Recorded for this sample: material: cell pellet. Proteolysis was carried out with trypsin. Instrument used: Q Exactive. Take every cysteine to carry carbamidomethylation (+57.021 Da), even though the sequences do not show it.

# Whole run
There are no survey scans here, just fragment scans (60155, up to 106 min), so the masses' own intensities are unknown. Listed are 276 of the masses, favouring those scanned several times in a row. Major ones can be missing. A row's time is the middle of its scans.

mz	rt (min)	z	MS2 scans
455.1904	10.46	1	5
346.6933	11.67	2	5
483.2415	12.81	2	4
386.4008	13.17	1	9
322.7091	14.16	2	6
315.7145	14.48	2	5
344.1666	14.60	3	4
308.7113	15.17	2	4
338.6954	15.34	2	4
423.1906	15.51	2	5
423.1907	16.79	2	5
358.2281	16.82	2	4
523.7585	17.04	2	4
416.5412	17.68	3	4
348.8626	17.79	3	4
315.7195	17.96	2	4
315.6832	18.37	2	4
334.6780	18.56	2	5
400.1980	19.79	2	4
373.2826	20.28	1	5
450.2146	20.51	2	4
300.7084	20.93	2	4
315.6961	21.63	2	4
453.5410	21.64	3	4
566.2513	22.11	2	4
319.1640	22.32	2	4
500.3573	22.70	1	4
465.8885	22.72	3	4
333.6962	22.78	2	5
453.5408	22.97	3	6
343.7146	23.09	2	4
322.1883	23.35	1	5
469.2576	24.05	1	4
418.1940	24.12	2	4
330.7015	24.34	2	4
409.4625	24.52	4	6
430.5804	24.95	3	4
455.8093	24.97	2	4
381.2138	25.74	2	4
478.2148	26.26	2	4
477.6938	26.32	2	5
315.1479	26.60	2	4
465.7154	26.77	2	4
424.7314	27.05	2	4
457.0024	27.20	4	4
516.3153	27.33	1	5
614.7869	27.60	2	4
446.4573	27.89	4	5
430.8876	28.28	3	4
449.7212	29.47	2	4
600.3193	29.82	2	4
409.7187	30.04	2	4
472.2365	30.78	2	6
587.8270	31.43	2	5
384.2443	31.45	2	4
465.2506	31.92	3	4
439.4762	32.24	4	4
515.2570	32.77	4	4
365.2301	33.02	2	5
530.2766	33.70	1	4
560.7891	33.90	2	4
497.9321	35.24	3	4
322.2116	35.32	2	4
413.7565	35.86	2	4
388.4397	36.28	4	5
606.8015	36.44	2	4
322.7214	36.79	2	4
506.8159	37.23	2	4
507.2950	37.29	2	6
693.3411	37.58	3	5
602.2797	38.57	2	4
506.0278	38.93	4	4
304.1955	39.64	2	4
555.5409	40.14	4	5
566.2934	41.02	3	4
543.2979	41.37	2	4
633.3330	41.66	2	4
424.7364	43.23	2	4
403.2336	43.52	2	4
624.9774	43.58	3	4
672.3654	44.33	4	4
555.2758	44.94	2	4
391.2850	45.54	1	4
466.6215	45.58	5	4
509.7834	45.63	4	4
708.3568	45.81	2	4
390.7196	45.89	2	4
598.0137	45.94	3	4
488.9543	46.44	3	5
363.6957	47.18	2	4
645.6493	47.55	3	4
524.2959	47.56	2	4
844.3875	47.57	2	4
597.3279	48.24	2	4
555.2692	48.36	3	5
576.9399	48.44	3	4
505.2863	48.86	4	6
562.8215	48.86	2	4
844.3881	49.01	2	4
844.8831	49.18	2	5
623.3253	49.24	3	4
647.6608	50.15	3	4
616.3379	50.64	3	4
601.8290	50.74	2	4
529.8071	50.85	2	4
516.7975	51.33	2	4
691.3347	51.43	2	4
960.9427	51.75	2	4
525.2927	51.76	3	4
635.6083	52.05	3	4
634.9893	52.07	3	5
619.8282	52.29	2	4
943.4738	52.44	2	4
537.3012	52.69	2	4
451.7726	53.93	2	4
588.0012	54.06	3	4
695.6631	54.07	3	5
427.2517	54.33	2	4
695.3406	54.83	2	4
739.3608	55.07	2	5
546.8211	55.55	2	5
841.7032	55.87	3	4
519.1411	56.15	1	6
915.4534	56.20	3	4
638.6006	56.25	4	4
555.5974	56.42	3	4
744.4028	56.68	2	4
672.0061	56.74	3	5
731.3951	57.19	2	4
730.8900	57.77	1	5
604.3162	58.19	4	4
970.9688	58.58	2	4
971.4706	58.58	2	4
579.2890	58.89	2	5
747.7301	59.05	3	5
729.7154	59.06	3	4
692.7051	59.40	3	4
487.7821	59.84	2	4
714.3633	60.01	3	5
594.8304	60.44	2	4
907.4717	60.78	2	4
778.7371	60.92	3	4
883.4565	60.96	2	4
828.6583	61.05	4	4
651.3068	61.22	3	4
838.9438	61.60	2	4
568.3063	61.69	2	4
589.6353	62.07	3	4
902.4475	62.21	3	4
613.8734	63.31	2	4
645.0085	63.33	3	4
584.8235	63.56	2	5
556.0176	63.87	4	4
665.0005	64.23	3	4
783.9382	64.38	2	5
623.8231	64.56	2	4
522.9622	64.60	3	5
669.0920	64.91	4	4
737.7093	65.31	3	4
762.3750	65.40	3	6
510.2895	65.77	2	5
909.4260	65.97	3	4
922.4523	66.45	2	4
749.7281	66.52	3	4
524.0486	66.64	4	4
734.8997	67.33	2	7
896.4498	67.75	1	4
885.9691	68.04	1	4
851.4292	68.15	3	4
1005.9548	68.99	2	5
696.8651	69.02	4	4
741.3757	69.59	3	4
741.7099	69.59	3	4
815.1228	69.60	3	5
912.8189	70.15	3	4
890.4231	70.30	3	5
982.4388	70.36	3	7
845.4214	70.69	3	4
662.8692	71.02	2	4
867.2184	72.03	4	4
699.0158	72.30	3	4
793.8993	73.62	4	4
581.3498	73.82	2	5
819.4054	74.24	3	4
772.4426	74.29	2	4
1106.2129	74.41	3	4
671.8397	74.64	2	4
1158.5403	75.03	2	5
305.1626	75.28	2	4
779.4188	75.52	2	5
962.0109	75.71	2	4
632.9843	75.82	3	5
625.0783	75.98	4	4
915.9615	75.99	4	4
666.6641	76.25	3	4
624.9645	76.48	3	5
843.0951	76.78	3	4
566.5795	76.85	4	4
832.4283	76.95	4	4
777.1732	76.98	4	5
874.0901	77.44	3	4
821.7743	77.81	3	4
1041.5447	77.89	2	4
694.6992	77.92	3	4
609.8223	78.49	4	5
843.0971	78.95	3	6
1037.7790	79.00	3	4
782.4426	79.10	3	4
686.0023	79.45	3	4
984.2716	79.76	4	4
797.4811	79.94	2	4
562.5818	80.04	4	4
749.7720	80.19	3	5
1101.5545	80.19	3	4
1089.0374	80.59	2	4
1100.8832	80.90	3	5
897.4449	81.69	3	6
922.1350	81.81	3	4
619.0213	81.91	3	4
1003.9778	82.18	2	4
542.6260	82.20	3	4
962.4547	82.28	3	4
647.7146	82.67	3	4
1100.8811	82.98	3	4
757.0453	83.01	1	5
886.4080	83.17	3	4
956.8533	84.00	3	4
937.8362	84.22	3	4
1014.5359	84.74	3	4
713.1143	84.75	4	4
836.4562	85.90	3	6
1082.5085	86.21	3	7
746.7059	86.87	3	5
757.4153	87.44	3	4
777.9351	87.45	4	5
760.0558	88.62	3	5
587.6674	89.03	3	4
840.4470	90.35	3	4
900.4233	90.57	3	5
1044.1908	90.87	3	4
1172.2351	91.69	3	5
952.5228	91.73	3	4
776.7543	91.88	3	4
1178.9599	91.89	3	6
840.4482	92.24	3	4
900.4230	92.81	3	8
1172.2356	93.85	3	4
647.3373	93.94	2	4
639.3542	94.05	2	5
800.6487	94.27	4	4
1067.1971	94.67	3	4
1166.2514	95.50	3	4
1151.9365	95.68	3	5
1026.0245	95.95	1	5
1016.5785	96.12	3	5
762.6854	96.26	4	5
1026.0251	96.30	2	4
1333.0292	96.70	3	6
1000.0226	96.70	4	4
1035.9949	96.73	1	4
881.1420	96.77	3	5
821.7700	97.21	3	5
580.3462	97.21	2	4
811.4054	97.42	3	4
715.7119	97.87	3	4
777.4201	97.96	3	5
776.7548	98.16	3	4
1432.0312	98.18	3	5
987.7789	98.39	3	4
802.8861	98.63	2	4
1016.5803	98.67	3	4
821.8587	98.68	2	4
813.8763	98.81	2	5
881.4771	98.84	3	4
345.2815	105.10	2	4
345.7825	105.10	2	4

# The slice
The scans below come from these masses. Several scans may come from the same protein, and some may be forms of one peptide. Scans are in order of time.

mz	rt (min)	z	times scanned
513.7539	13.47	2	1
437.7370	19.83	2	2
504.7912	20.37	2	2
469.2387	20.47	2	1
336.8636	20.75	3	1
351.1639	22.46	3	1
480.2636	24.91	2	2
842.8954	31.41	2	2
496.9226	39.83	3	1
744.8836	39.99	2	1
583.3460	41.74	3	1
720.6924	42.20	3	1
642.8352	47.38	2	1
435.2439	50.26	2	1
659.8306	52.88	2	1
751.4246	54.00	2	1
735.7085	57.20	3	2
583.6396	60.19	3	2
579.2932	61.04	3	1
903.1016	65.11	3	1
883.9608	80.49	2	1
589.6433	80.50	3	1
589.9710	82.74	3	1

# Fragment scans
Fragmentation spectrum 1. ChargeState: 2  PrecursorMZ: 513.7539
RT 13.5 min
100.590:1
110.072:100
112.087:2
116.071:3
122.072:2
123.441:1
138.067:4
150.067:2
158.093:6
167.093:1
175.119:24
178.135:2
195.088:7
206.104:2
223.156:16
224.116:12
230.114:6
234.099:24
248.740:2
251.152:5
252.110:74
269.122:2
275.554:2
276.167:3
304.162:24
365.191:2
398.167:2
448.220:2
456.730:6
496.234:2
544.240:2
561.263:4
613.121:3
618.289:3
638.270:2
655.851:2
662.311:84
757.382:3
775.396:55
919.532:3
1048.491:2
What each peak is: 175.119 (y1) | 304.162 (y2) | 561.263 (y4) | 662.311 (y5) | 775.396 (y6) | 456.730 (y7++) | 252.110 (b3) | 365.191 (b4) | 158.093 (y1-NH3) | 544.240 (y4-NH3) | 757.382 (y6-H2O) | 448.220 (y7-NH3++) | 234.099 (b3-H2O) | 224.116 (a3) | 167.093 (int(GH-CO)) | 195.088 (int(GH)) | 223.156 (int(HI-CO)) | 230.114 (int(TQ)) | 251.152 (int(HI)) | 110.072 (immonium H) | 112.087 (immonium R-NH3)
Call: GGHITQEER [0.99]

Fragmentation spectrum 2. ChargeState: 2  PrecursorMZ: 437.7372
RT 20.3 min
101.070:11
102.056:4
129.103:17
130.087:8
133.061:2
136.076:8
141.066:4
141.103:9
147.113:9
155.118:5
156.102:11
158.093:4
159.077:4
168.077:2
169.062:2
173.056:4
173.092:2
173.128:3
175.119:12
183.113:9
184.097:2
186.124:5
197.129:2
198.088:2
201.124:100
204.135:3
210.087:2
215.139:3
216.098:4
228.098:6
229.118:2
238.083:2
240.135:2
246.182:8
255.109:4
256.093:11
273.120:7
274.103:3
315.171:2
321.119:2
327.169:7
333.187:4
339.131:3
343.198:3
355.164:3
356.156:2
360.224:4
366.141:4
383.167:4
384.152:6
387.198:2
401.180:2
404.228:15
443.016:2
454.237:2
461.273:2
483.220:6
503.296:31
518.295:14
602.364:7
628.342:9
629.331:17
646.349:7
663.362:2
What each peak is: 147.113 (y1) | 246.182 (y2) | 360.224 (y3) | 461.273 (y4) | 518.295 (y5) | 646.349 (y6) | 229.118 (b2) | 129.103 (y1-H2O) | 130.087 (y1-NH3) | 343.198 (y3-NH3) | 628.342 (y6-H2O) | 629.331 (y6-NH3) | 315.171 (y6-NH3++) | 201.124 (a2) | 141.066 (int(GT-H2O)) | 159.077 (int(GT)) | 198.088 (int(TN-H2O)) | 216.098 (int(TN)) | 255.109 (int(GTN-H2O)) | 273.120 (int(GTN)) | 401.180 (int(QGTN)) | 101.070 (immonium Q)
Call: DIQGTNVK [0.99]
Likely interfering peptide: DGTVVASAR, 2+, precursor 438.23. Ions: 173.056 (b2) | 175.119 (y1) | 274.103 (b3) | 333.187 (y3) | 404.228 (y4) | 503.296 (y5) | 602.364 (y6)

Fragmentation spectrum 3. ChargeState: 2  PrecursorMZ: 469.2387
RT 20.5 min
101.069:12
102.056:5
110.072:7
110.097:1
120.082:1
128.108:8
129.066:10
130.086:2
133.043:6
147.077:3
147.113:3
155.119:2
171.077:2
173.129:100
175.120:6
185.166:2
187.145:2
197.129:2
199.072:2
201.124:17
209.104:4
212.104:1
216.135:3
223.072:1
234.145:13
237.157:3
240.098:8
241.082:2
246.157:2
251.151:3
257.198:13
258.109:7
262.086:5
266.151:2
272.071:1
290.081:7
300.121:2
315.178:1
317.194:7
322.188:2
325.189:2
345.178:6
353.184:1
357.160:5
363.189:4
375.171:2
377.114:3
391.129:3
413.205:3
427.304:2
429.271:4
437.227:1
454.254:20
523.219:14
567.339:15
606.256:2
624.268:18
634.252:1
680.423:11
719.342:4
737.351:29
What each peak is: 147.113 (y1) | 234.145 (y2) | 363.189 (y3) | 523.219 (y4) | 624.268 (y5) | 737.351 (y6) | 201.124 (b2) | 130.086 (y1-NH3) | 216.135 (y2-H2O) | 345.178 (y3-H2O) | 606.256 (y5-H2O) | 719.342 (y6-H2O) | 173.129 (a2) | 262.086 (int(TC)) | 272.071 (int(CE-H2O)) | 290.081 (int(CE)) | 357.160 (int(LTC-H2O)) | 375.171 (int(LTC)) | 377.114 (int(CES)) | 391.129 (int(TCE)) | 102.056 (immonium E) | 133.043 (immonium C(cam))
Call: TVLTCESK [0.99]
Likely interfering peptide: EQILHAAR, 2+, precursor 469.27. Ions: 175.120 (y1) | 246.157 (y2) | 258.109 (b2) | 317.194 (y3) | 454.254 (y4) | 567.339 (y5) | 680.423 (y6)

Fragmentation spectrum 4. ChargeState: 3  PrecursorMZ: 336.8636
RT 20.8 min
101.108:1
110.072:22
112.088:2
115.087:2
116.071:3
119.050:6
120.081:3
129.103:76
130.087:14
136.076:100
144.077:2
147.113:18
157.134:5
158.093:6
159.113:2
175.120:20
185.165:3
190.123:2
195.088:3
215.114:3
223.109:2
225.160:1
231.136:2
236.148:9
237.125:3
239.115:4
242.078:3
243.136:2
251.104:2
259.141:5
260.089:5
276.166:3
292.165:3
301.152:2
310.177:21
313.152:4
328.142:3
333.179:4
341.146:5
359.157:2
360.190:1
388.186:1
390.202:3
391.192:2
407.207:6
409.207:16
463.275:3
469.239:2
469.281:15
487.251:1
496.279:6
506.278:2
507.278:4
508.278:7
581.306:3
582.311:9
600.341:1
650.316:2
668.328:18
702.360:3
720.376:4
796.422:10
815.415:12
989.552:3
What each peak is: 147.113 (y1) | 310.177 (y2) | 496.279 (y4) | 668.328 (y6) | 796.422 (y7) | 600.341 (b6) | 129.103 (y1-H2O) | 130.087 (y1-NH3) | 292.165 (y2-H2O) | 650.316 (y6-H2O) | 390.202 (y7-NH3++) | 185.165 (a2) | 242.078 (int(GDS-H2O)) | 260.089 (int(GDS)) | 301.152 (int(KGD)) | 359.157 (int(GDSV)) | 388.186 (int(KGDS)) | 101.108 (immonium K) | 136.076 (immonium Y)
Call: VLKGDSVYK [0.99]

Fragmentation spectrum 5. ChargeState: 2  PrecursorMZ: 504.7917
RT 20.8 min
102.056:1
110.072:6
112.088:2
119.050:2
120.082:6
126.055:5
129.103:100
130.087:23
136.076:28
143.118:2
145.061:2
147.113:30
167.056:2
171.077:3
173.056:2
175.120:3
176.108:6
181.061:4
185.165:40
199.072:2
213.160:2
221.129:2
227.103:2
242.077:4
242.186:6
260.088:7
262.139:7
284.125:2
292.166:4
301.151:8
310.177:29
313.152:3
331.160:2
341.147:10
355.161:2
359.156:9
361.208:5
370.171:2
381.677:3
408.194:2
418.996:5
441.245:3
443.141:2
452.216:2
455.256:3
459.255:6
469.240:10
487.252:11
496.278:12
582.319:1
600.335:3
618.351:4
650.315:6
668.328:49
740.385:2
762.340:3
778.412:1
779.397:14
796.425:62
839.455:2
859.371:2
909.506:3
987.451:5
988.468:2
Same neutral mass as scan 4, in a different charge state and at about the same time. The peaks in common include that scan's b6, y1, y2, y4, y6 and y7.
What each peak is: 147.113 (y1) | 310.177 (y2) | 496.278 (y4) | 668.328 (y6) | 796.425 (y7) | 909.506 (y8) | 455.256 (y8++) | 213.160 (b2) | 600.335 (b6) | 129.103 (y1-H2O) | 130.087 (y1-NH3) | 292.166 (y2-H2O) | 650.315 (y6-H2O) | 778.412 (y7-H2O) | 779.397 (y7-NH3) | 185.165 (a2) | 145.061 (int(GD-CO)) | 173.056 (int(GD)) | 242.077 (int(GDS-H2O)) | 242.186 (int(LK)) | 260.088 (int(GDS)) | 301.151 (int(KGD)) | 359.156 (int(GDSV)) | 136.076 (immonium Y)
Call: VLKGDSVYK [0.99]

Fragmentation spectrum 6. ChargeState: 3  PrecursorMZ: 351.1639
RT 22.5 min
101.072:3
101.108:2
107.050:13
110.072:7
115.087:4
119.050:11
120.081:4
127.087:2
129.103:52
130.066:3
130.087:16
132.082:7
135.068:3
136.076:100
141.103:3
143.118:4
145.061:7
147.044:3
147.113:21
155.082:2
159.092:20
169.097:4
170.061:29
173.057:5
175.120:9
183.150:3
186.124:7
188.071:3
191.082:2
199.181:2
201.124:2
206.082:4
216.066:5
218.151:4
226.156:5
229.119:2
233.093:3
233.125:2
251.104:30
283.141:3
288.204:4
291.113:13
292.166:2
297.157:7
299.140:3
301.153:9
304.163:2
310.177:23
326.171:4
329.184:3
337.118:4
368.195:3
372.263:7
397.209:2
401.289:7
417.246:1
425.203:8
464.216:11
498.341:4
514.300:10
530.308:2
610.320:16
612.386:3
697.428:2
What each peak is: 147.113 (y1) | 310.177 (y2) | 425.203 (y3) | 610.320 (y5) | 129.103 (y1-H2O) | 130.087 (y1-NH3) | 292.166 (y2-H2O) | 251.104 (a2) | 301.153 (int(GKD)) | 464.216 (int(YGKD)) | 101.108 (immonium K) | 136.076 (immonium Y)
Call: DYYGKDYK [0.98]

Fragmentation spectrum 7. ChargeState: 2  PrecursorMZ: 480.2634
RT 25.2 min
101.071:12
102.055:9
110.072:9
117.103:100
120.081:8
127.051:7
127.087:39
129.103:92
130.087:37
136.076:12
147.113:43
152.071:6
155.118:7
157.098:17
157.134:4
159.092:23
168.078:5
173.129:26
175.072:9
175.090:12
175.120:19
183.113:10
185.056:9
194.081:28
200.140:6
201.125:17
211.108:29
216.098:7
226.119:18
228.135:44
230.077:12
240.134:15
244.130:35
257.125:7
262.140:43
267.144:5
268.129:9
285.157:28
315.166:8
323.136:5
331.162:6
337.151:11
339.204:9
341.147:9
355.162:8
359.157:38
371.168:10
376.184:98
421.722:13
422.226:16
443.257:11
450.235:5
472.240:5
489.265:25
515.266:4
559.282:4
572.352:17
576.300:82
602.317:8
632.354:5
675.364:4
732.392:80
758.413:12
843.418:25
What each peak is: 147.113 (y1) | 262.140 (y2) | 376.184 (y3) | 489.265 (y4) | 576.300 (y5) | 675.364 (y6) | 732.392 (y7) | 228.135 (b2) | 285.157 (b3) | 129.103 (y1-H2O) | 130.087 (y1-NH3) | 244.130 (y2-H2O) | 359.157 (y3-NH3) | 472.240 (y4-NH3) | 843.418 (y8-NH3) | 421.722 (y8-H2O++) | 211.108 (b2-NH3) | 267.144 (b3-H2O) | 268.129 (b3-NH3) | 200.140 (a2) | 157.098 (int(GV)) | 173.129 (int(SI-CO)) | 183.113 (int(SI-H2O)) | 201.125 (int(SI)) | 230.077 (int(ND)) | 315.166 (int(SIN)) | 101.071 (immonium Q)
Call: VQGVSINDK [0.99]

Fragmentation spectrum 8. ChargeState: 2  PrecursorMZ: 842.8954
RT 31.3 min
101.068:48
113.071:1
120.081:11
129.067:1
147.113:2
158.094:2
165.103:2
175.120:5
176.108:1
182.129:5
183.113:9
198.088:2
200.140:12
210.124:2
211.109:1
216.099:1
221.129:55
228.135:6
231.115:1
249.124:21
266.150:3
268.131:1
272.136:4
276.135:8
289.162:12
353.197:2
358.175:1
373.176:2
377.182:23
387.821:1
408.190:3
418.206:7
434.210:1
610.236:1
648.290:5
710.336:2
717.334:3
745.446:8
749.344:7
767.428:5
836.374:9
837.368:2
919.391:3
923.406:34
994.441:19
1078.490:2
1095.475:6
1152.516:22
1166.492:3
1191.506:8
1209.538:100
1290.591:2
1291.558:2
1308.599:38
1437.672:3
What each peak is: 175.120 (y1) | 289.162 (y2) | 418.206 (y3) | 648.290 (y5) | 749.344 (y6) | 836.374 (y7) | 923.406 (y8) | 994.441 (y9) | 1095.475 (y10) | 1152.516 (y11) | 1209.538 (y12) | 1308.599 (y13) | 249.124 (b2) | 377.182 (b3) | 158.094 (y1-NH3) | 272.136 (y2-NH3) | 1191.506 (y12-H2O) | 1290.591 (y13-H2O) | 1291.558 (y13-NH3) | 231.115 (b2-H2O) | 221.129 (a2) | 198.088 (int(GGT-H2O)) | 200.140 (int(QV-CO)) | 216.099 (int(GGT)) | 228.135 (int(QV)) | 276.135 (int(FQ)) | 120.081 (immonium F)
Call: TFQVGGTASSTTEENR [0.99]

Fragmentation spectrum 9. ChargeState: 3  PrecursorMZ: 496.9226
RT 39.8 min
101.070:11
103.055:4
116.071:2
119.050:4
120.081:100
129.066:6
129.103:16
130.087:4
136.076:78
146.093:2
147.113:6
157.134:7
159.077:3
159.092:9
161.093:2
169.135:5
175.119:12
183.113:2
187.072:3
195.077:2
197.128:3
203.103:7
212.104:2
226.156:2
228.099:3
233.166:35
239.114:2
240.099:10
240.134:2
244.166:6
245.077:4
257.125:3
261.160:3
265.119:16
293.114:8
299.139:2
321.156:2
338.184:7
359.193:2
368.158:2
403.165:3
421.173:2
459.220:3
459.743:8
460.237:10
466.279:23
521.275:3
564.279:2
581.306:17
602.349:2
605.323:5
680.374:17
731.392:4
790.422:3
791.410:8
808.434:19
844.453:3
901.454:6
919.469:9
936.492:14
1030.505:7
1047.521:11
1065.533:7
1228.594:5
What each peak is: 175.119 (y1) | 338.184 (y2) | 466.279 (y3) | 581.306 (y4) | 680.374 (y5) | 808.434 (y6) | 936.492 (y7) | 1065.533 (y8) | 1228.594 (y9) | 261.160 (b2) | 321.156 (y2-NH3) | 564.279 (y4-NH3) | 790.422 (y6-H2O) | 791.410 (y6-NH3) | 919.469 (y7-NH3) | 459.743 (y7-H2O++) | 460.237 (y7-NH3++) | 1047.521 (y8-H2O) | 233.166 (a2) | 257.125 (int(QQ)) | 265.119 (int(YE-CO)) | 293.114 (int(YE)) | 403.165 (int(YEQ-H2O)) | 421.173 (int(YEQ)) | 101.070 (immonium Q) | 120.081 (immonium F) | 136.076 (immonium Y)
Call: FIYEQQVDKYR [0.99]

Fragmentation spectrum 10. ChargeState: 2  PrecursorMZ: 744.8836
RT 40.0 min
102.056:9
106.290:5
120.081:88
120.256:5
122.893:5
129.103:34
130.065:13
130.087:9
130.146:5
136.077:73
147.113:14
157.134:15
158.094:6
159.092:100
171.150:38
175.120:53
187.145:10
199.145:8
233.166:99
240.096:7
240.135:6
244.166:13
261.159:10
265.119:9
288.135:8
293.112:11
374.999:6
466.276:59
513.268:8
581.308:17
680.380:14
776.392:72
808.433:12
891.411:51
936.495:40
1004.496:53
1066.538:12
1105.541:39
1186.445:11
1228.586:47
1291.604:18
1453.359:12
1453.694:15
The same neutral mass as scan 9, at another charge and at about the same time. Shared peaks include that scan's b2, y1, y3, y4, y5, y6, y7 and y9.
What each peak is: 175.120 (y1) | 466.276 (y3) | 581.308 (y4) | 680.380 (y5) | 808.433 (y6) | 936.495 (y7) | 1228.586 (y9) | 261.159 (b2) | 158.094 (y1-NH3) | 891.411 (b7-NH3) | 233.166 (a2) | 265.119 (int(YE-CO)) | 293.112 (int(YE)) | 102.056 (immonium E) | 120.081 (immonium F) | 136.077 (immonium Y)
Call: FIYEQQVDKYR [0.99]

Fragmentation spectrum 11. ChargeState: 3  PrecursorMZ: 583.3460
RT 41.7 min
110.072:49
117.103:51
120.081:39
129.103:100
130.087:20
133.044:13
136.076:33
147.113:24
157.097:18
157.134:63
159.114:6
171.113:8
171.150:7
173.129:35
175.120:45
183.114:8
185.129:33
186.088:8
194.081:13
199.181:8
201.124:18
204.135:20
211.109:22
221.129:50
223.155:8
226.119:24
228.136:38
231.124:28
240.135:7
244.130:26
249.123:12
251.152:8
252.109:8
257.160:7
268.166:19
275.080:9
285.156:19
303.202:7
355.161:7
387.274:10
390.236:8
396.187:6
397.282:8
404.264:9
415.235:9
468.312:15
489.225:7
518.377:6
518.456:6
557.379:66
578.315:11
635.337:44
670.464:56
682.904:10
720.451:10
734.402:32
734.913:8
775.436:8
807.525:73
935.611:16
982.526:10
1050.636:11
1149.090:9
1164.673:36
Compared with scan 7, the neutral mass is about 788.50 Da heavier. The peaks in common include scan 7's b2 and b3. Shifted by that mass: that scan's y1 to 935.611 (y8 here), y2 to 1050.636 (y9 here), y3 to 1164.673 (y10 here).
What each peak is: 175.120 (y1) | 387.274 (y3) | 557.379 (y5) | 670.464 (y6) | 807.525 (y7) | 404.264 (y7++) | 935.611 (y8) | 468.312 (y8++) | 1050.636 (y9) | 1164.673 (y10) | 682.904 (y12++) | 228.136 (b2) | 285.156 (b3) | 211.109 (b2-NH3) | 257.160 (a3) | 226.119 (int(GVS-H2O)) | 244.130 (int(GVS)) | 397.282 (int(IGII)) | 110.072 (immonium H)
Call: VQGVSINDKHIGIIVR [0.99]
Likely interfering peptide: AITFVGSTSVGK, 2+, precursor 583.83. Ions: 147.113 (y1) | 185.129 (b2) | 204.135 (y2) | 303.202 (y3) | 390.236 (y4) | 578.315 (y6) | 635.337 (y7) | 734.402 (y8) | 982.526 (y10)

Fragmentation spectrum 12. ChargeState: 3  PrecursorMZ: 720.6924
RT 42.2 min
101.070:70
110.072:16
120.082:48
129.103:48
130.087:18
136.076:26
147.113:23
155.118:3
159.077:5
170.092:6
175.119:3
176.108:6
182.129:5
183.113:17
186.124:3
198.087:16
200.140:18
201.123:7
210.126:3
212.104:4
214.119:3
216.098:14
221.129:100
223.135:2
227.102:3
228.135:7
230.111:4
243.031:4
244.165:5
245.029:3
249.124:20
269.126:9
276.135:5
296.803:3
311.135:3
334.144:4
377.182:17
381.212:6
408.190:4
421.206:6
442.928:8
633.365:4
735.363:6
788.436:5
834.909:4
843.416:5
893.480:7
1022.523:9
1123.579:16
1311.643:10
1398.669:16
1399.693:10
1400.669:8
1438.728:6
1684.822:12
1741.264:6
Relative to scan 8, the neutral mass is about 475.28 Da heavier. Shared peaks include scan 8's b2 and b3. Moved by the same mass: scan 8's y3 to 893.480 (y7 here), y5 to 1123.579 (y9 here), y7 to 1311.643 (y11 here), y8 to 1398.669 (y12 here), y12 to 1684.822 (y16 here).
What each peak is: 147.113 (y1) | 381.212 (y3) | 893.480 (y7) | 1022.523 (y8) | 1123.579 (y9) | 1311.643 (y11) | 1398.669 (y12) | 735.363 (y13++) | 1684.822 (y16) | 249.124 (b2) | 377.182 (b3) | 129.103 (y1-H2O) | 130.087 (y1-NH3) | 633.365 (y5-NH3) | 221.129 (a2) | 159.077 (int(GT)) | 183.113 (int(IS-H2O)) | 198.087 (int(GGT-H2O)) | 200.140 (int(QV-CO)) | 201.123 (int(IS)) | 212.104 (int(GTA-H2O)) | 214.119 (int(VGG)) | 216.098 (int(GGT)) | 228.135 (int(QV)) | 230.111 (int(GTA)) | 276.135 (int(FQ)) | 101.070 (immonium Q) | 120.082 (immonium F)
Call: TFQVGGTASSTTEENRISFK [0.99]

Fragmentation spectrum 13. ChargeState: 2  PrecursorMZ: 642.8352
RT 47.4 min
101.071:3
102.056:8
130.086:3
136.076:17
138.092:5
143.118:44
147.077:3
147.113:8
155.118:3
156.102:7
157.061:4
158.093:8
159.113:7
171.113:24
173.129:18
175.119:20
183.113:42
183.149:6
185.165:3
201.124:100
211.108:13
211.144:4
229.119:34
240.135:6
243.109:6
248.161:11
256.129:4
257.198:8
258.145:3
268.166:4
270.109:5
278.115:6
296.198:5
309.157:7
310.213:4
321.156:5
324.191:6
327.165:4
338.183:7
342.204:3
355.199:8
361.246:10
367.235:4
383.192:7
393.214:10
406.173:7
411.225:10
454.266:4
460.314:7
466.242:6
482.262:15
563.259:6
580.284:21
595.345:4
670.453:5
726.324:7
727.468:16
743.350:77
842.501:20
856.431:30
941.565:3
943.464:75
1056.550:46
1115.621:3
What each peak is: 175.119 (y1) | 338.183 (y2) | 466.242 (y3) | 580.284 (y4) | 743.350 (y5) | 856.431 (y6) | 943.464 (y7) | 1056.550 (y8) | 229.119 (b2) | 342.204 (b3) | 158.093 (y1-NH3) | 321.156 (y2-NH3) | 563.259 (y4-NH3) | 726.324 (y5-NH3) | 211.108 (b2-H2O) | 324.191 (b3-H2O) | 411.225 (b4-H2O) | 102.056 (a1) | 201.124 (a2) | 243.109 (int(NQ)) | 278.115 (int(YN)) | 406.173 (int(YNQ)) | 101.071 (immonium Q) | 136.076 (immonium Y)
Call: EVLSIYNQYR [0.99]
Likely interfering peptide: GLSSVDGPIVITK, 2+, precursor 643.37. Ions: 147.113 (y1) | 171.113 (b2) | 248.161 (y2) | 258.145 (b3) | 361.246 (y3) | 460.314 (y4) | 670.453 (y6) | 727.468 (y7) | 842.501 (y8) | 941.565 (y9)

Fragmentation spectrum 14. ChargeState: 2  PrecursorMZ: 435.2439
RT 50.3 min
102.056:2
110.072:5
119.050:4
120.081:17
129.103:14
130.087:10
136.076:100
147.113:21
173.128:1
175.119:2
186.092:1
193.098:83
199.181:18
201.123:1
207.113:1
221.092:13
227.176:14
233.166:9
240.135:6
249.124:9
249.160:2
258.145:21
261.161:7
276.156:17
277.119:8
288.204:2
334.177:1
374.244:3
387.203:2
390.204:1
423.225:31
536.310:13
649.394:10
What each peak is: 147.113 (y1) | 276.156 (y2) | 423.225 (y3) | 536.310 (y4) | 649.394 (y5) | 221.092 (b2) | 334.177 (b3) | 129.103 (y1-H2O) | 130.087 (y1-NH3) | 258.145 (y2-H2O) | 193.098 (a2) | 199.181 (int(LI-CO)) | 227.176 (int(LI)) | 233.166 (int(IF-CO)) | 249.124 (int(FE-CO)) | 261.161 (int(IF)) | 277.119 (int(FE)) | 374.244 (int(LIF)) | 390.204 (int(IFE)) | 102.056 (immonium E) | 120.081 (immonium F) | 136.076 (immonium Y)
Call: GYLIFEK [0.99]

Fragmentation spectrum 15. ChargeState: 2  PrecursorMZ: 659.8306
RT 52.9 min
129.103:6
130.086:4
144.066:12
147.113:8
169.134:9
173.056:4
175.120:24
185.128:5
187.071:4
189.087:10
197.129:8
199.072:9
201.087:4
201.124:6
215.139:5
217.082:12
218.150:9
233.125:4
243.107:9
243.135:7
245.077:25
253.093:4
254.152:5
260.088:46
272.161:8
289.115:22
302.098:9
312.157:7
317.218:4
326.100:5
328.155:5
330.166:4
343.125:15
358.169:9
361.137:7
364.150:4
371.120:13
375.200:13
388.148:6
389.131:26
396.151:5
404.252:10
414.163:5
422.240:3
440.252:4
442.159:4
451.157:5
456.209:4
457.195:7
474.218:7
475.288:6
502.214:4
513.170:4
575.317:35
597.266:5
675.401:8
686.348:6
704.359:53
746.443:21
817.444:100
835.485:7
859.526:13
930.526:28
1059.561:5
What each peak is: 175.120 (y1) | 375.200 (y3) | 575.317 (y5) | 704.359 (y6) | 817.444 (y7) | 930.526 (y8) | 1059.561 (y9) | 260.088 (b3) | 389.131 (b4) | 502.214 (b5) | 358.169 (y3-NH3) | 686.348 (y6-H2O) | 371.120 (b4-H2O) | 361.137 (a4) | 474.218 (a5) | 173.056 (int(GD)) | 185.128 (int(LA)) | 201.087 (int(AE)) | 201.124 (int(SL)) | 215.139 (int(EI-CO)) | 243.135 (int(EI)) | 245.077 (int(DE)) | 254.152 (int(SLA-H2O)) | 272.161 (int(SLA)) | 302.098 (int(GDE)) | 312.157 (int(IES-H2O)) | 330.166 (int(IES))
Call: SGDEIIESLAER [0.99]
Likely interfering peptide: DTNGAIASLASVAK, 2+, precursor 659.36. Ions: 147.113 (y1) | 217.082 (b2) | 218.150 (y2) | 317.218 (y3) | 388.148 (b4) | 404.252 (y4) | 475.288 (y5) | 675.401 (y7) | 746.443 (y8) | 859.526 (y9)

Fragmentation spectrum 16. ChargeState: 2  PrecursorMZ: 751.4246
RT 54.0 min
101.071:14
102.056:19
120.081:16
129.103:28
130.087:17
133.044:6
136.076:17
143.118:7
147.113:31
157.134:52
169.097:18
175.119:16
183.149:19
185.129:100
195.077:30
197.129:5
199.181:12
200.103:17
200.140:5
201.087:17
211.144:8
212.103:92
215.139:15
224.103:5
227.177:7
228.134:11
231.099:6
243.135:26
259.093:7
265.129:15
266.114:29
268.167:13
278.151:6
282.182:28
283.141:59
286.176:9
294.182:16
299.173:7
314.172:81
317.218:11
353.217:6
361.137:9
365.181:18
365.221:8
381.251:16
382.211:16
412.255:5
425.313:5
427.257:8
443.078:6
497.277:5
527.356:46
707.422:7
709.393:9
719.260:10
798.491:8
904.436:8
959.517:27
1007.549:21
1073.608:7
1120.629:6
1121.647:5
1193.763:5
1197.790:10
What each peak is: 147.113 (y1) | 294.182 (y2) | 365.221 (y3) | 709.393 (y7) | 1007.549 (y10) | 1120.629 (y11) | 212.103 (b2) | 283.141 (b3) | 382.211 (b4) | 129.103 (y1-H2O) | 130.087 (y1-NH3) | 195.077 (b2-NH3) | 265.129 (b3-H2O) | 266.114 (b3-NH3) | 365.181 (b4-NH3) | 268.167 (int(PAV)) | 299.173 (int(AQV)) | 381.251 (int(PAVL)) | 412.255 (int(VLAQ)) | 101.071 (immonium Q) | 120.081 (immonium F)
Call: NPAVLAQVSGTVAFK [0.99]

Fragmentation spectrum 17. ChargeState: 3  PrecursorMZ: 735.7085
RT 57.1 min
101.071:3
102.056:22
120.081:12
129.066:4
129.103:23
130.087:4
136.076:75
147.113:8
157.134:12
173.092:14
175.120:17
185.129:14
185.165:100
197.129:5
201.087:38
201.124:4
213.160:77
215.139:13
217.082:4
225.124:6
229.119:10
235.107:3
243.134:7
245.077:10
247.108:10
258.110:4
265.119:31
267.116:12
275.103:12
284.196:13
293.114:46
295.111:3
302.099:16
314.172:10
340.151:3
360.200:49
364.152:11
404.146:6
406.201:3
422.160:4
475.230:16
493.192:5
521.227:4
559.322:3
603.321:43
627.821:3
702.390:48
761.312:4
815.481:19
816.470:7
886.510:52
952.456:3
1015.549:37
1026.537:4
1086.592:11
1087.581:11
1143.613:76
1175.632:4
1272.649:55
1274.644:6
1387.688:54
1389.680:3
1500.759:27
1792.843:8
What each peak is: 175.120 (y1) | 360.200 (y3) | 475.230 (y4) | 603.321 (y5) | 702.390 (y6) | 815.481 (y7) | 886.510 (y8) | 1015.549 (y9) | 1086.592 (y10) | 1143.613 (y11) | 1272.649 (y12) | 1387.688 (y13) | 1500.759 (y14) | 1792.843 (y16) | 213.160 (b2) | 284.196 (b3) | 627.821 (y12-H2O++) | 952.456 (y17-H2O++) | 185.165 (a2) | 101.071 (int(GA-CO)) | 129.066 (int(GA)) | 157.134 (int(LA-CO)) | 173.092 (int(AE-CO)) | 185.129 (int(LA)) | 201.087 (int(AE)) | 201.124 (int(LD-CO)) | 215.139 (int(EL-CO)) | 217.082 (int(DE-CO)) | 225.124 (int(EL-H2O)) | 229.119 (int(LD)) | 243.134 (int(EL)) | 245.077 (int(DE)) | 258.110 (int(EGA)) | 265.119 (int(EY-CO)) | 275.103 (int(EY-H2O)) | 293.114 (int(EY)) | 302.099 (int(DEG)) | 314.172 (int(LAE)) | 364.152 (int(AEY)) | 406.201 (int(YEL)) | 493.192 (int(AEYE)) | 521.227 (int(YELD)) | 102.056 (immonium E) | 136.076 (immonium Y)
Call: VLAEYELDEGAEALVKDNAR [0.99]

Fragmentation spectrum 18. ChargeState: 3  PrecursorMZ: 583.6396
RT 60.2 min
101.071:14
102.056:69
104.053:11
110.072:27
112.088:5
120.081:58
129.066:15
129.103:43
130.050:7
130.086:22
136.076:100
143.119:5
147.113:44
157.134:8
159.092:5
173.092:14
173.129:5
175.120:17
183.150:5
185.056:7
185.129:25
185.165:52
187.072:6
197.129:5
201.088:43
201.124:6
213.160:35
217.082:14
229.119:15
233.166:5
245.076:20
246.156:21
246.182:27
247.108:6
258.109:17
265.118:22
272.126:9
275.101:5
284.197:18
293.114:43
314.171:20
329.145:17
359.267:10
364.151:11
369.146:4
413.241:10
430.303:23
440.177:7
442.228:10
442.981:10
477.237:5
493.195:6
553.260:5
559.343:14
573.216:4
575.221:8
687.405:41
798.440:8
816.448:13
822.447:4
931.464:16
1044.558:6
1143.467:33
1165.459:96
Relative to scan 17, the neutral mass is about 456.21 Da lighter. The peaks in common include that scan's b2 and b3. Moved by the same mass: scan 17's y5 to 147.113 (y1 here), y6 to 246.182 (y2 here), y7 to 359.267 (y3 here), y8 to 430.303 (y4 here), y9 to 559.343 (y5 here).
What each peak is: 147.113 (y1) | 246.182 (y2) | 359.267 (y3) | 430.303 (y4) | 559.343 (y5) | 687.405 (y7) | 816.448 (y8) | 1044.558 (y10) | 213.160 (b2) | 284.197 (b3) | 413.241 (b4) | 129.103 (y1-H2O) | 130.086 (y1-NH3) | 798.440 (y8-H2O) | 185.165 (a2) | 258.109 (int(EGA)) | 272.126 (int(AEA)) | 314.171 (int(LAE)) | 329.145 (int(GAEA)) | 364.151 (int(AEY)) | 477.237 (int(LAEY)) | 493.195 (int(AEYE)) | 102.056 (immonium E) | 136.076 (immonium Y)
Call: VLAEYELDEGAEALVK [0.99]

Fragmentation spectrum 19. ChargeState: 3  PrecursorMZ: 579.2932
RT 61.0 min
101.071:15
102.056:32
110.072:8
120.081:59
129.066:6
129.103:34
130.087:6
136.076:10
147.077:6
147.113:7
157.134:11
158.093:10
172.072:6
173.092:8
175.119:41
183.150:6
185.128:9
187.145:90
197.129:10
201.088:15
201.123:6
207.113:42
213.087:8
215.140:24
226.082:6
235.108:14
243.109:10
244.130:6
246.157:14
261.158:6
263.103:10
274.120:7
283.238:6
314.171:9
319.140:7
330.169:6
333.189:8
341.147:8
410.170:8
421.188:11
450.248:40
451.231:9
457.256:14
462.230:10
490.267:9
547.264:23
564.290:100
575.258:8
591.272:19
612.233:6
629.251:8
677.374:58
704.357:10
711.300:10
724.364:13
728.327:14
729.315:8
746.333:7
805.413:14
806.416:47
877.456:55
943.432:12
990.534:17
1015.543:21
What each peak is: 175.119 (y1) | 246.157 (y2) | 450.248 (y4) | 564.290 (y5) | 677.374 (y6) | 806.416 (y7) | 877.456 (y8) | 990.534 (y9) | 746.333 (b7) | 158.093 (y1-NH3) | 547.264 (y5-NH3) | 629.251 (b6-H2O) | 728.327 (b7-H2O) | 147.077 (a2) | 157.134 (int(LA-CO)) | 172.072 (int(NG)) | 173.092 (int(AE-CO)) | 185.128 (int(LA)) | 201.088 (int(AE)) | 201.123 (int(TV)) | 243.109 (int(NQ)) | 314.171 (int(LAE)) | 319.140 (int(NGF)) | 330.169 (int(ETV)) | 101.071 (immonium Q) | 102.056 (immonium E) | 120.081 (immonium F)
Call: SSNQETVLAEINGFAR [0.99]

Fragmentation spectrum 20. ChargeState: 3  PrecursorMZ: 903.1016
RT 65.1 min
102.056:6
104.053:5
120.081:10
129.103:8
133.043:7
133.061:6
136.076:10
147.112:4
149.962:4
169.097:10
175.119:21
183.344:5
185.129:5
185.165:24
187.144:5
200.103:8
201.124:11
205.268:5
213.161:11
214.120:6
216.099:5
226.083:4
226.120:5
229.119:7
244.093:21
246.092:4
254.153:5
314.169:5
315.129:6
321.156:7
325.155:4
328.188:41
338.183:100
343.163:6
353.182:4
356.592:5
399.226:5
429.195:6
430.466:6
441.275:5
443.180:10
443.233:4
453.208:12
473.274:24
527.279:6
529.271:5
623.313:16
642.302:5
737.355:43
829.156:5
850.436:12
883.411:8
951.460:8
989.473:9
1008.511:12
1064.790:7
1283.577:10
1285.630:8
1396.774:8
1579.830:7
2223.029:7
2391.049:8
What each peak is: 175.119 (y1) | 338.183 (y2) | 453.208 (y3) | 623.313 (y5) | 737.355 (y6) | 850.436 (y7) | 1008.511 (y9) | 1283.577 (y11) | 213.161 (b2) | 328.188 (b3) | 441.275 (b4) | 321.156 (y2-NH3) | 185.165 (a2) | 185.129 (int(IA)) | 200.103 (int(AQ)) | 201.124 (int(DI-CO)) | 214.120 (int(VN)) | 216.099 (int(QD-CO)) | 229.119 (int(DI)) | 244.093 (int(QD)) | 314.169 (int(DVV)) | 315.129 (int(AQD)) | 343.163 (int(QDV)) | 399.226 (int(VDIA)) | 102.056 (immonium E) | 133.043 (immonium C(cam)) | 136.076 (immonium Y)
Call: LVDIAQDVVVNEEDCGTINGIDYR [0.90]

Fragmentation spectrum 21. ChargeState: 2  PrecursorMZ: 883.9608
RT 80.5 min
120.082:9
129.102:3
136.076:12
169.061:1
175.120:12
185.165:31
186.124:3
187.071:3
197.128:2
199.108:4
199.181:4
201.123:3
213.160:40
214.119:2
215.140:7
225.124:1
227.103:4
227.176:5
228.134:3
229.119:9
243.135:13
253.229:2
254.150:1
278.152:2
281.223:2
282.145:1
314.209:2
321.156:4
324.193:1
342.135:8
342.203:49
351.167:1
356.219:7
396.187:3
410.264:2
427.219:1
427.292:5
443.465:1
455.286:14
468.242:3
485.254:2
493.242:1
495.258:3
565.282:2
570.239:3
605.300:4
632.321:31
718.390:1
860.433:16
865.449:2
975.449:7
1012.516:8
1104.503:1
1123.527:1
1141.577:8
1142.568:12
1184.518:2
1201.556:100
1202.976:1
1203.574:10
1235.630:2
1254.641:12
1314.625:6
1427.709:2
What each peak is: 175.120 (y1) | 605.300 (y6) | 718.390 (y7) | 865.449 (y8) | 1012.516 (y9) | 1141.577 (y10) | 1254.641 (y11) | 187.071 (b2) | 169.061 (b2-H2O) | 282.145 (b3-H2O) | 396.187 (b4-H2O) | 495.258 (b5-H2O) | 120.082 (immonium F)
Call: EGLNVIEFFISTNGAR [0.90]

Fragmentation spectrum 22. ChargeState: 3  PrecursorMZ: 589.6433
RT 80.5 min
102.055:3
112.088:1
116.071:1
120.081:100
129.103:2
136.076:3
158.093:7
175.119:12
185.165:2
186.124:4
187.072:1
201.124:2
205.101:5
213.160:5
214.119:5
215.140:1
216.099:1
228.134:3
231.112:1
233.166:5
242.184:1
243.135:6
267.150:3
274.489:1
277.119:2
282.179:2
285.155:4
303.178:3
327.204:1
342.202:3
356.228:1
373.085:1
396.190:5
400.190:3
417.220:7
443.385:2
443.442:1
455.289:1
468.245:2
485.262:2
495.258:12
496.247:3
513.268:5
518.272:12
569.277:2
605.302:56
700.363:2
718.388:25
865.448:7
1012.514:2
The same neutral mass as scan 21, at another charge and at about the same time. The peaks in common include that scan's b2, y1, y6, y7, y8 and y9.
What each peak is: 175.119 (y1) | 303.178 (y3) | 417.220 (y4) | 518.272 (y5) | 605.302 (y6) | 718.388 (y7) | 865.448 (y8) | 1012.514 (y9) | 187.072 (b2) | 513.268 (b5) | 158.093 (y1-NH3) | 400.190 (y4-NH3) | 396.190 (b4-H2O) | 495.258 (b5-H2O) | 496.247 (b5-NH3) | 102.055 (a1) | 185.165 (int(VI-CO)) | 186.124 (int(NV-CO)) | 201.124 (int(IS)) | 213.160 (int(VI)) | 214.119 (int(NV)) | 215.140 (int(IE-CO)) | 216.099 (int(TN)) | 228.134 (int(LN)) | 243.135 (int(IE)) | 277.119 (int(EF)) | 285.155 (int(GLN)) | 327.204 (int(LNV)) | 342.202 (int(VIE)) | 112.088 (immonium R-NH3) | 120.081 (immonium F)
Call: EGLNVIEFFISTNGAR [0.99]

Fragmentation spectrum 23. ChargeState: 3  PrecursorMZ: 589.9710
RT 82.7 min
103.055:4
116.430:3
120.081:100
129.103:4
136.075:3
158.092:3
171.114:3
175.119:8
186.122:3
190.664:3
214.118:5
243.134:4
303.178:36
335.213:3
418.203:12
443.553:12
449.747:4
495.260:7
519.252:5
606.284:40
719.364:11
Against scan 22, this peptide measures about 0.98 Da heavier. Recurring here: that scan's y1 and y3. Shifted by that mass: scan 22's y4 to 418.203, y5 to 519.252, y6 to 606.284, y7 to 719.364.
What each peak is: 175.119 (y1) | 303.178 (y3) | 418.203 (y4) | 519.252 (y5) | 606.284 (y6) | 719.364 (y7) | 158.092 (y1-NH3) | 495.260 (b5-H2O) | 171.114 (int(GL)) | 186.122 (int(NV-CO)) | 214.118 (int(NV)) | 243.134 (int(IE)) | 120.081 (immonium F)
Call: EGLNVIEFFISTN(+0.98)GAR [0.90]

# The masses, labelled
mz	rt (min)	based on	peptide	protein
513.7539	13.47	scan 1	GGHITQEER	rpoC
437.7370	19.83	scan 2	DIQGTNVK	rpoC
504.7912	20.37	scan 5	VLKGDSVYK	rpoC
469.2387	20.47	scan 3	TVLTCESK	rpoC
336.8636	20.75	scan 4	VLKGDSVYK	rpoC
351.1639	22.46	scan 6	DYYGKDYK	rpoC
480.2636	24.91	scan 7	VQGVSINDK	rpoC
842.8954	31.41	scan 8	TFQVGGTASSTTEENR	rpoC
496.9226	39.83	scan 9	FIYEQQVDKYR	rpoC
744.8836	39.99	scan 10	FIYEQQVDKYR	rpoC
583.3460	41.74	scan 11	VQGVSINDKHIGIIVR	rpoC
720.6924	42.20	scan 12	TFQVGGTASSTTEENRISFK	rpoC
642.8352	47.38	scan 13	EVLSIYNQYR	rpoC
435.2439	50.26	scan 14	GYLIFEK	rpoC
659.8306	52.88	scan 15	SGDEIIESLAER	rpoC
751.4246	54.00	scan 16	NPAVLAQVSGTVAFK	rpoC
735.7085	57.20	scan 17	VLAEYELDEGAEALVKDNAR	rpoC
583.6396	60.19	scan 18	VLAEYELDEGAEALVK	rpoC
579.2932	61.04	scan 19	SSNQETVLAEINGFAR	rpoC
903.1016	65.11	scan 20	LVDIAQDVVVNEEDCGTINGIDYR	rpoC
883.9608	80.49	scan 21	EGLNVIEFFISTNGAR	rpoC
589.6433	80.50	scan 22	EGLNVIEFFISTNGAR	rpoC
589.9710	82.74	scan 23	EGLNVIEFFISTN(+0.98)GAR	rpoC

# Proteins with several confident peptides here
- Scans 1, 2, 3, 4, 5, 6, 7, 8, 9, 10, 11, 12, 13, 14, 15, 16, 17, 18, 19, 20, 21, 22 and 23: 19 peptides of DNA-directed RNA polymerase subunit beta' (rpoC, A0AAE6M8H3, Treponema phagedenis). These scans cover residues 638-656, 732-747, 767-790, 794-805, 851-858, 901-920, 927-934, 946-997, 1157-1171, 1184-1191, 1247-1262 and 1278-1288 of its 1430 residues.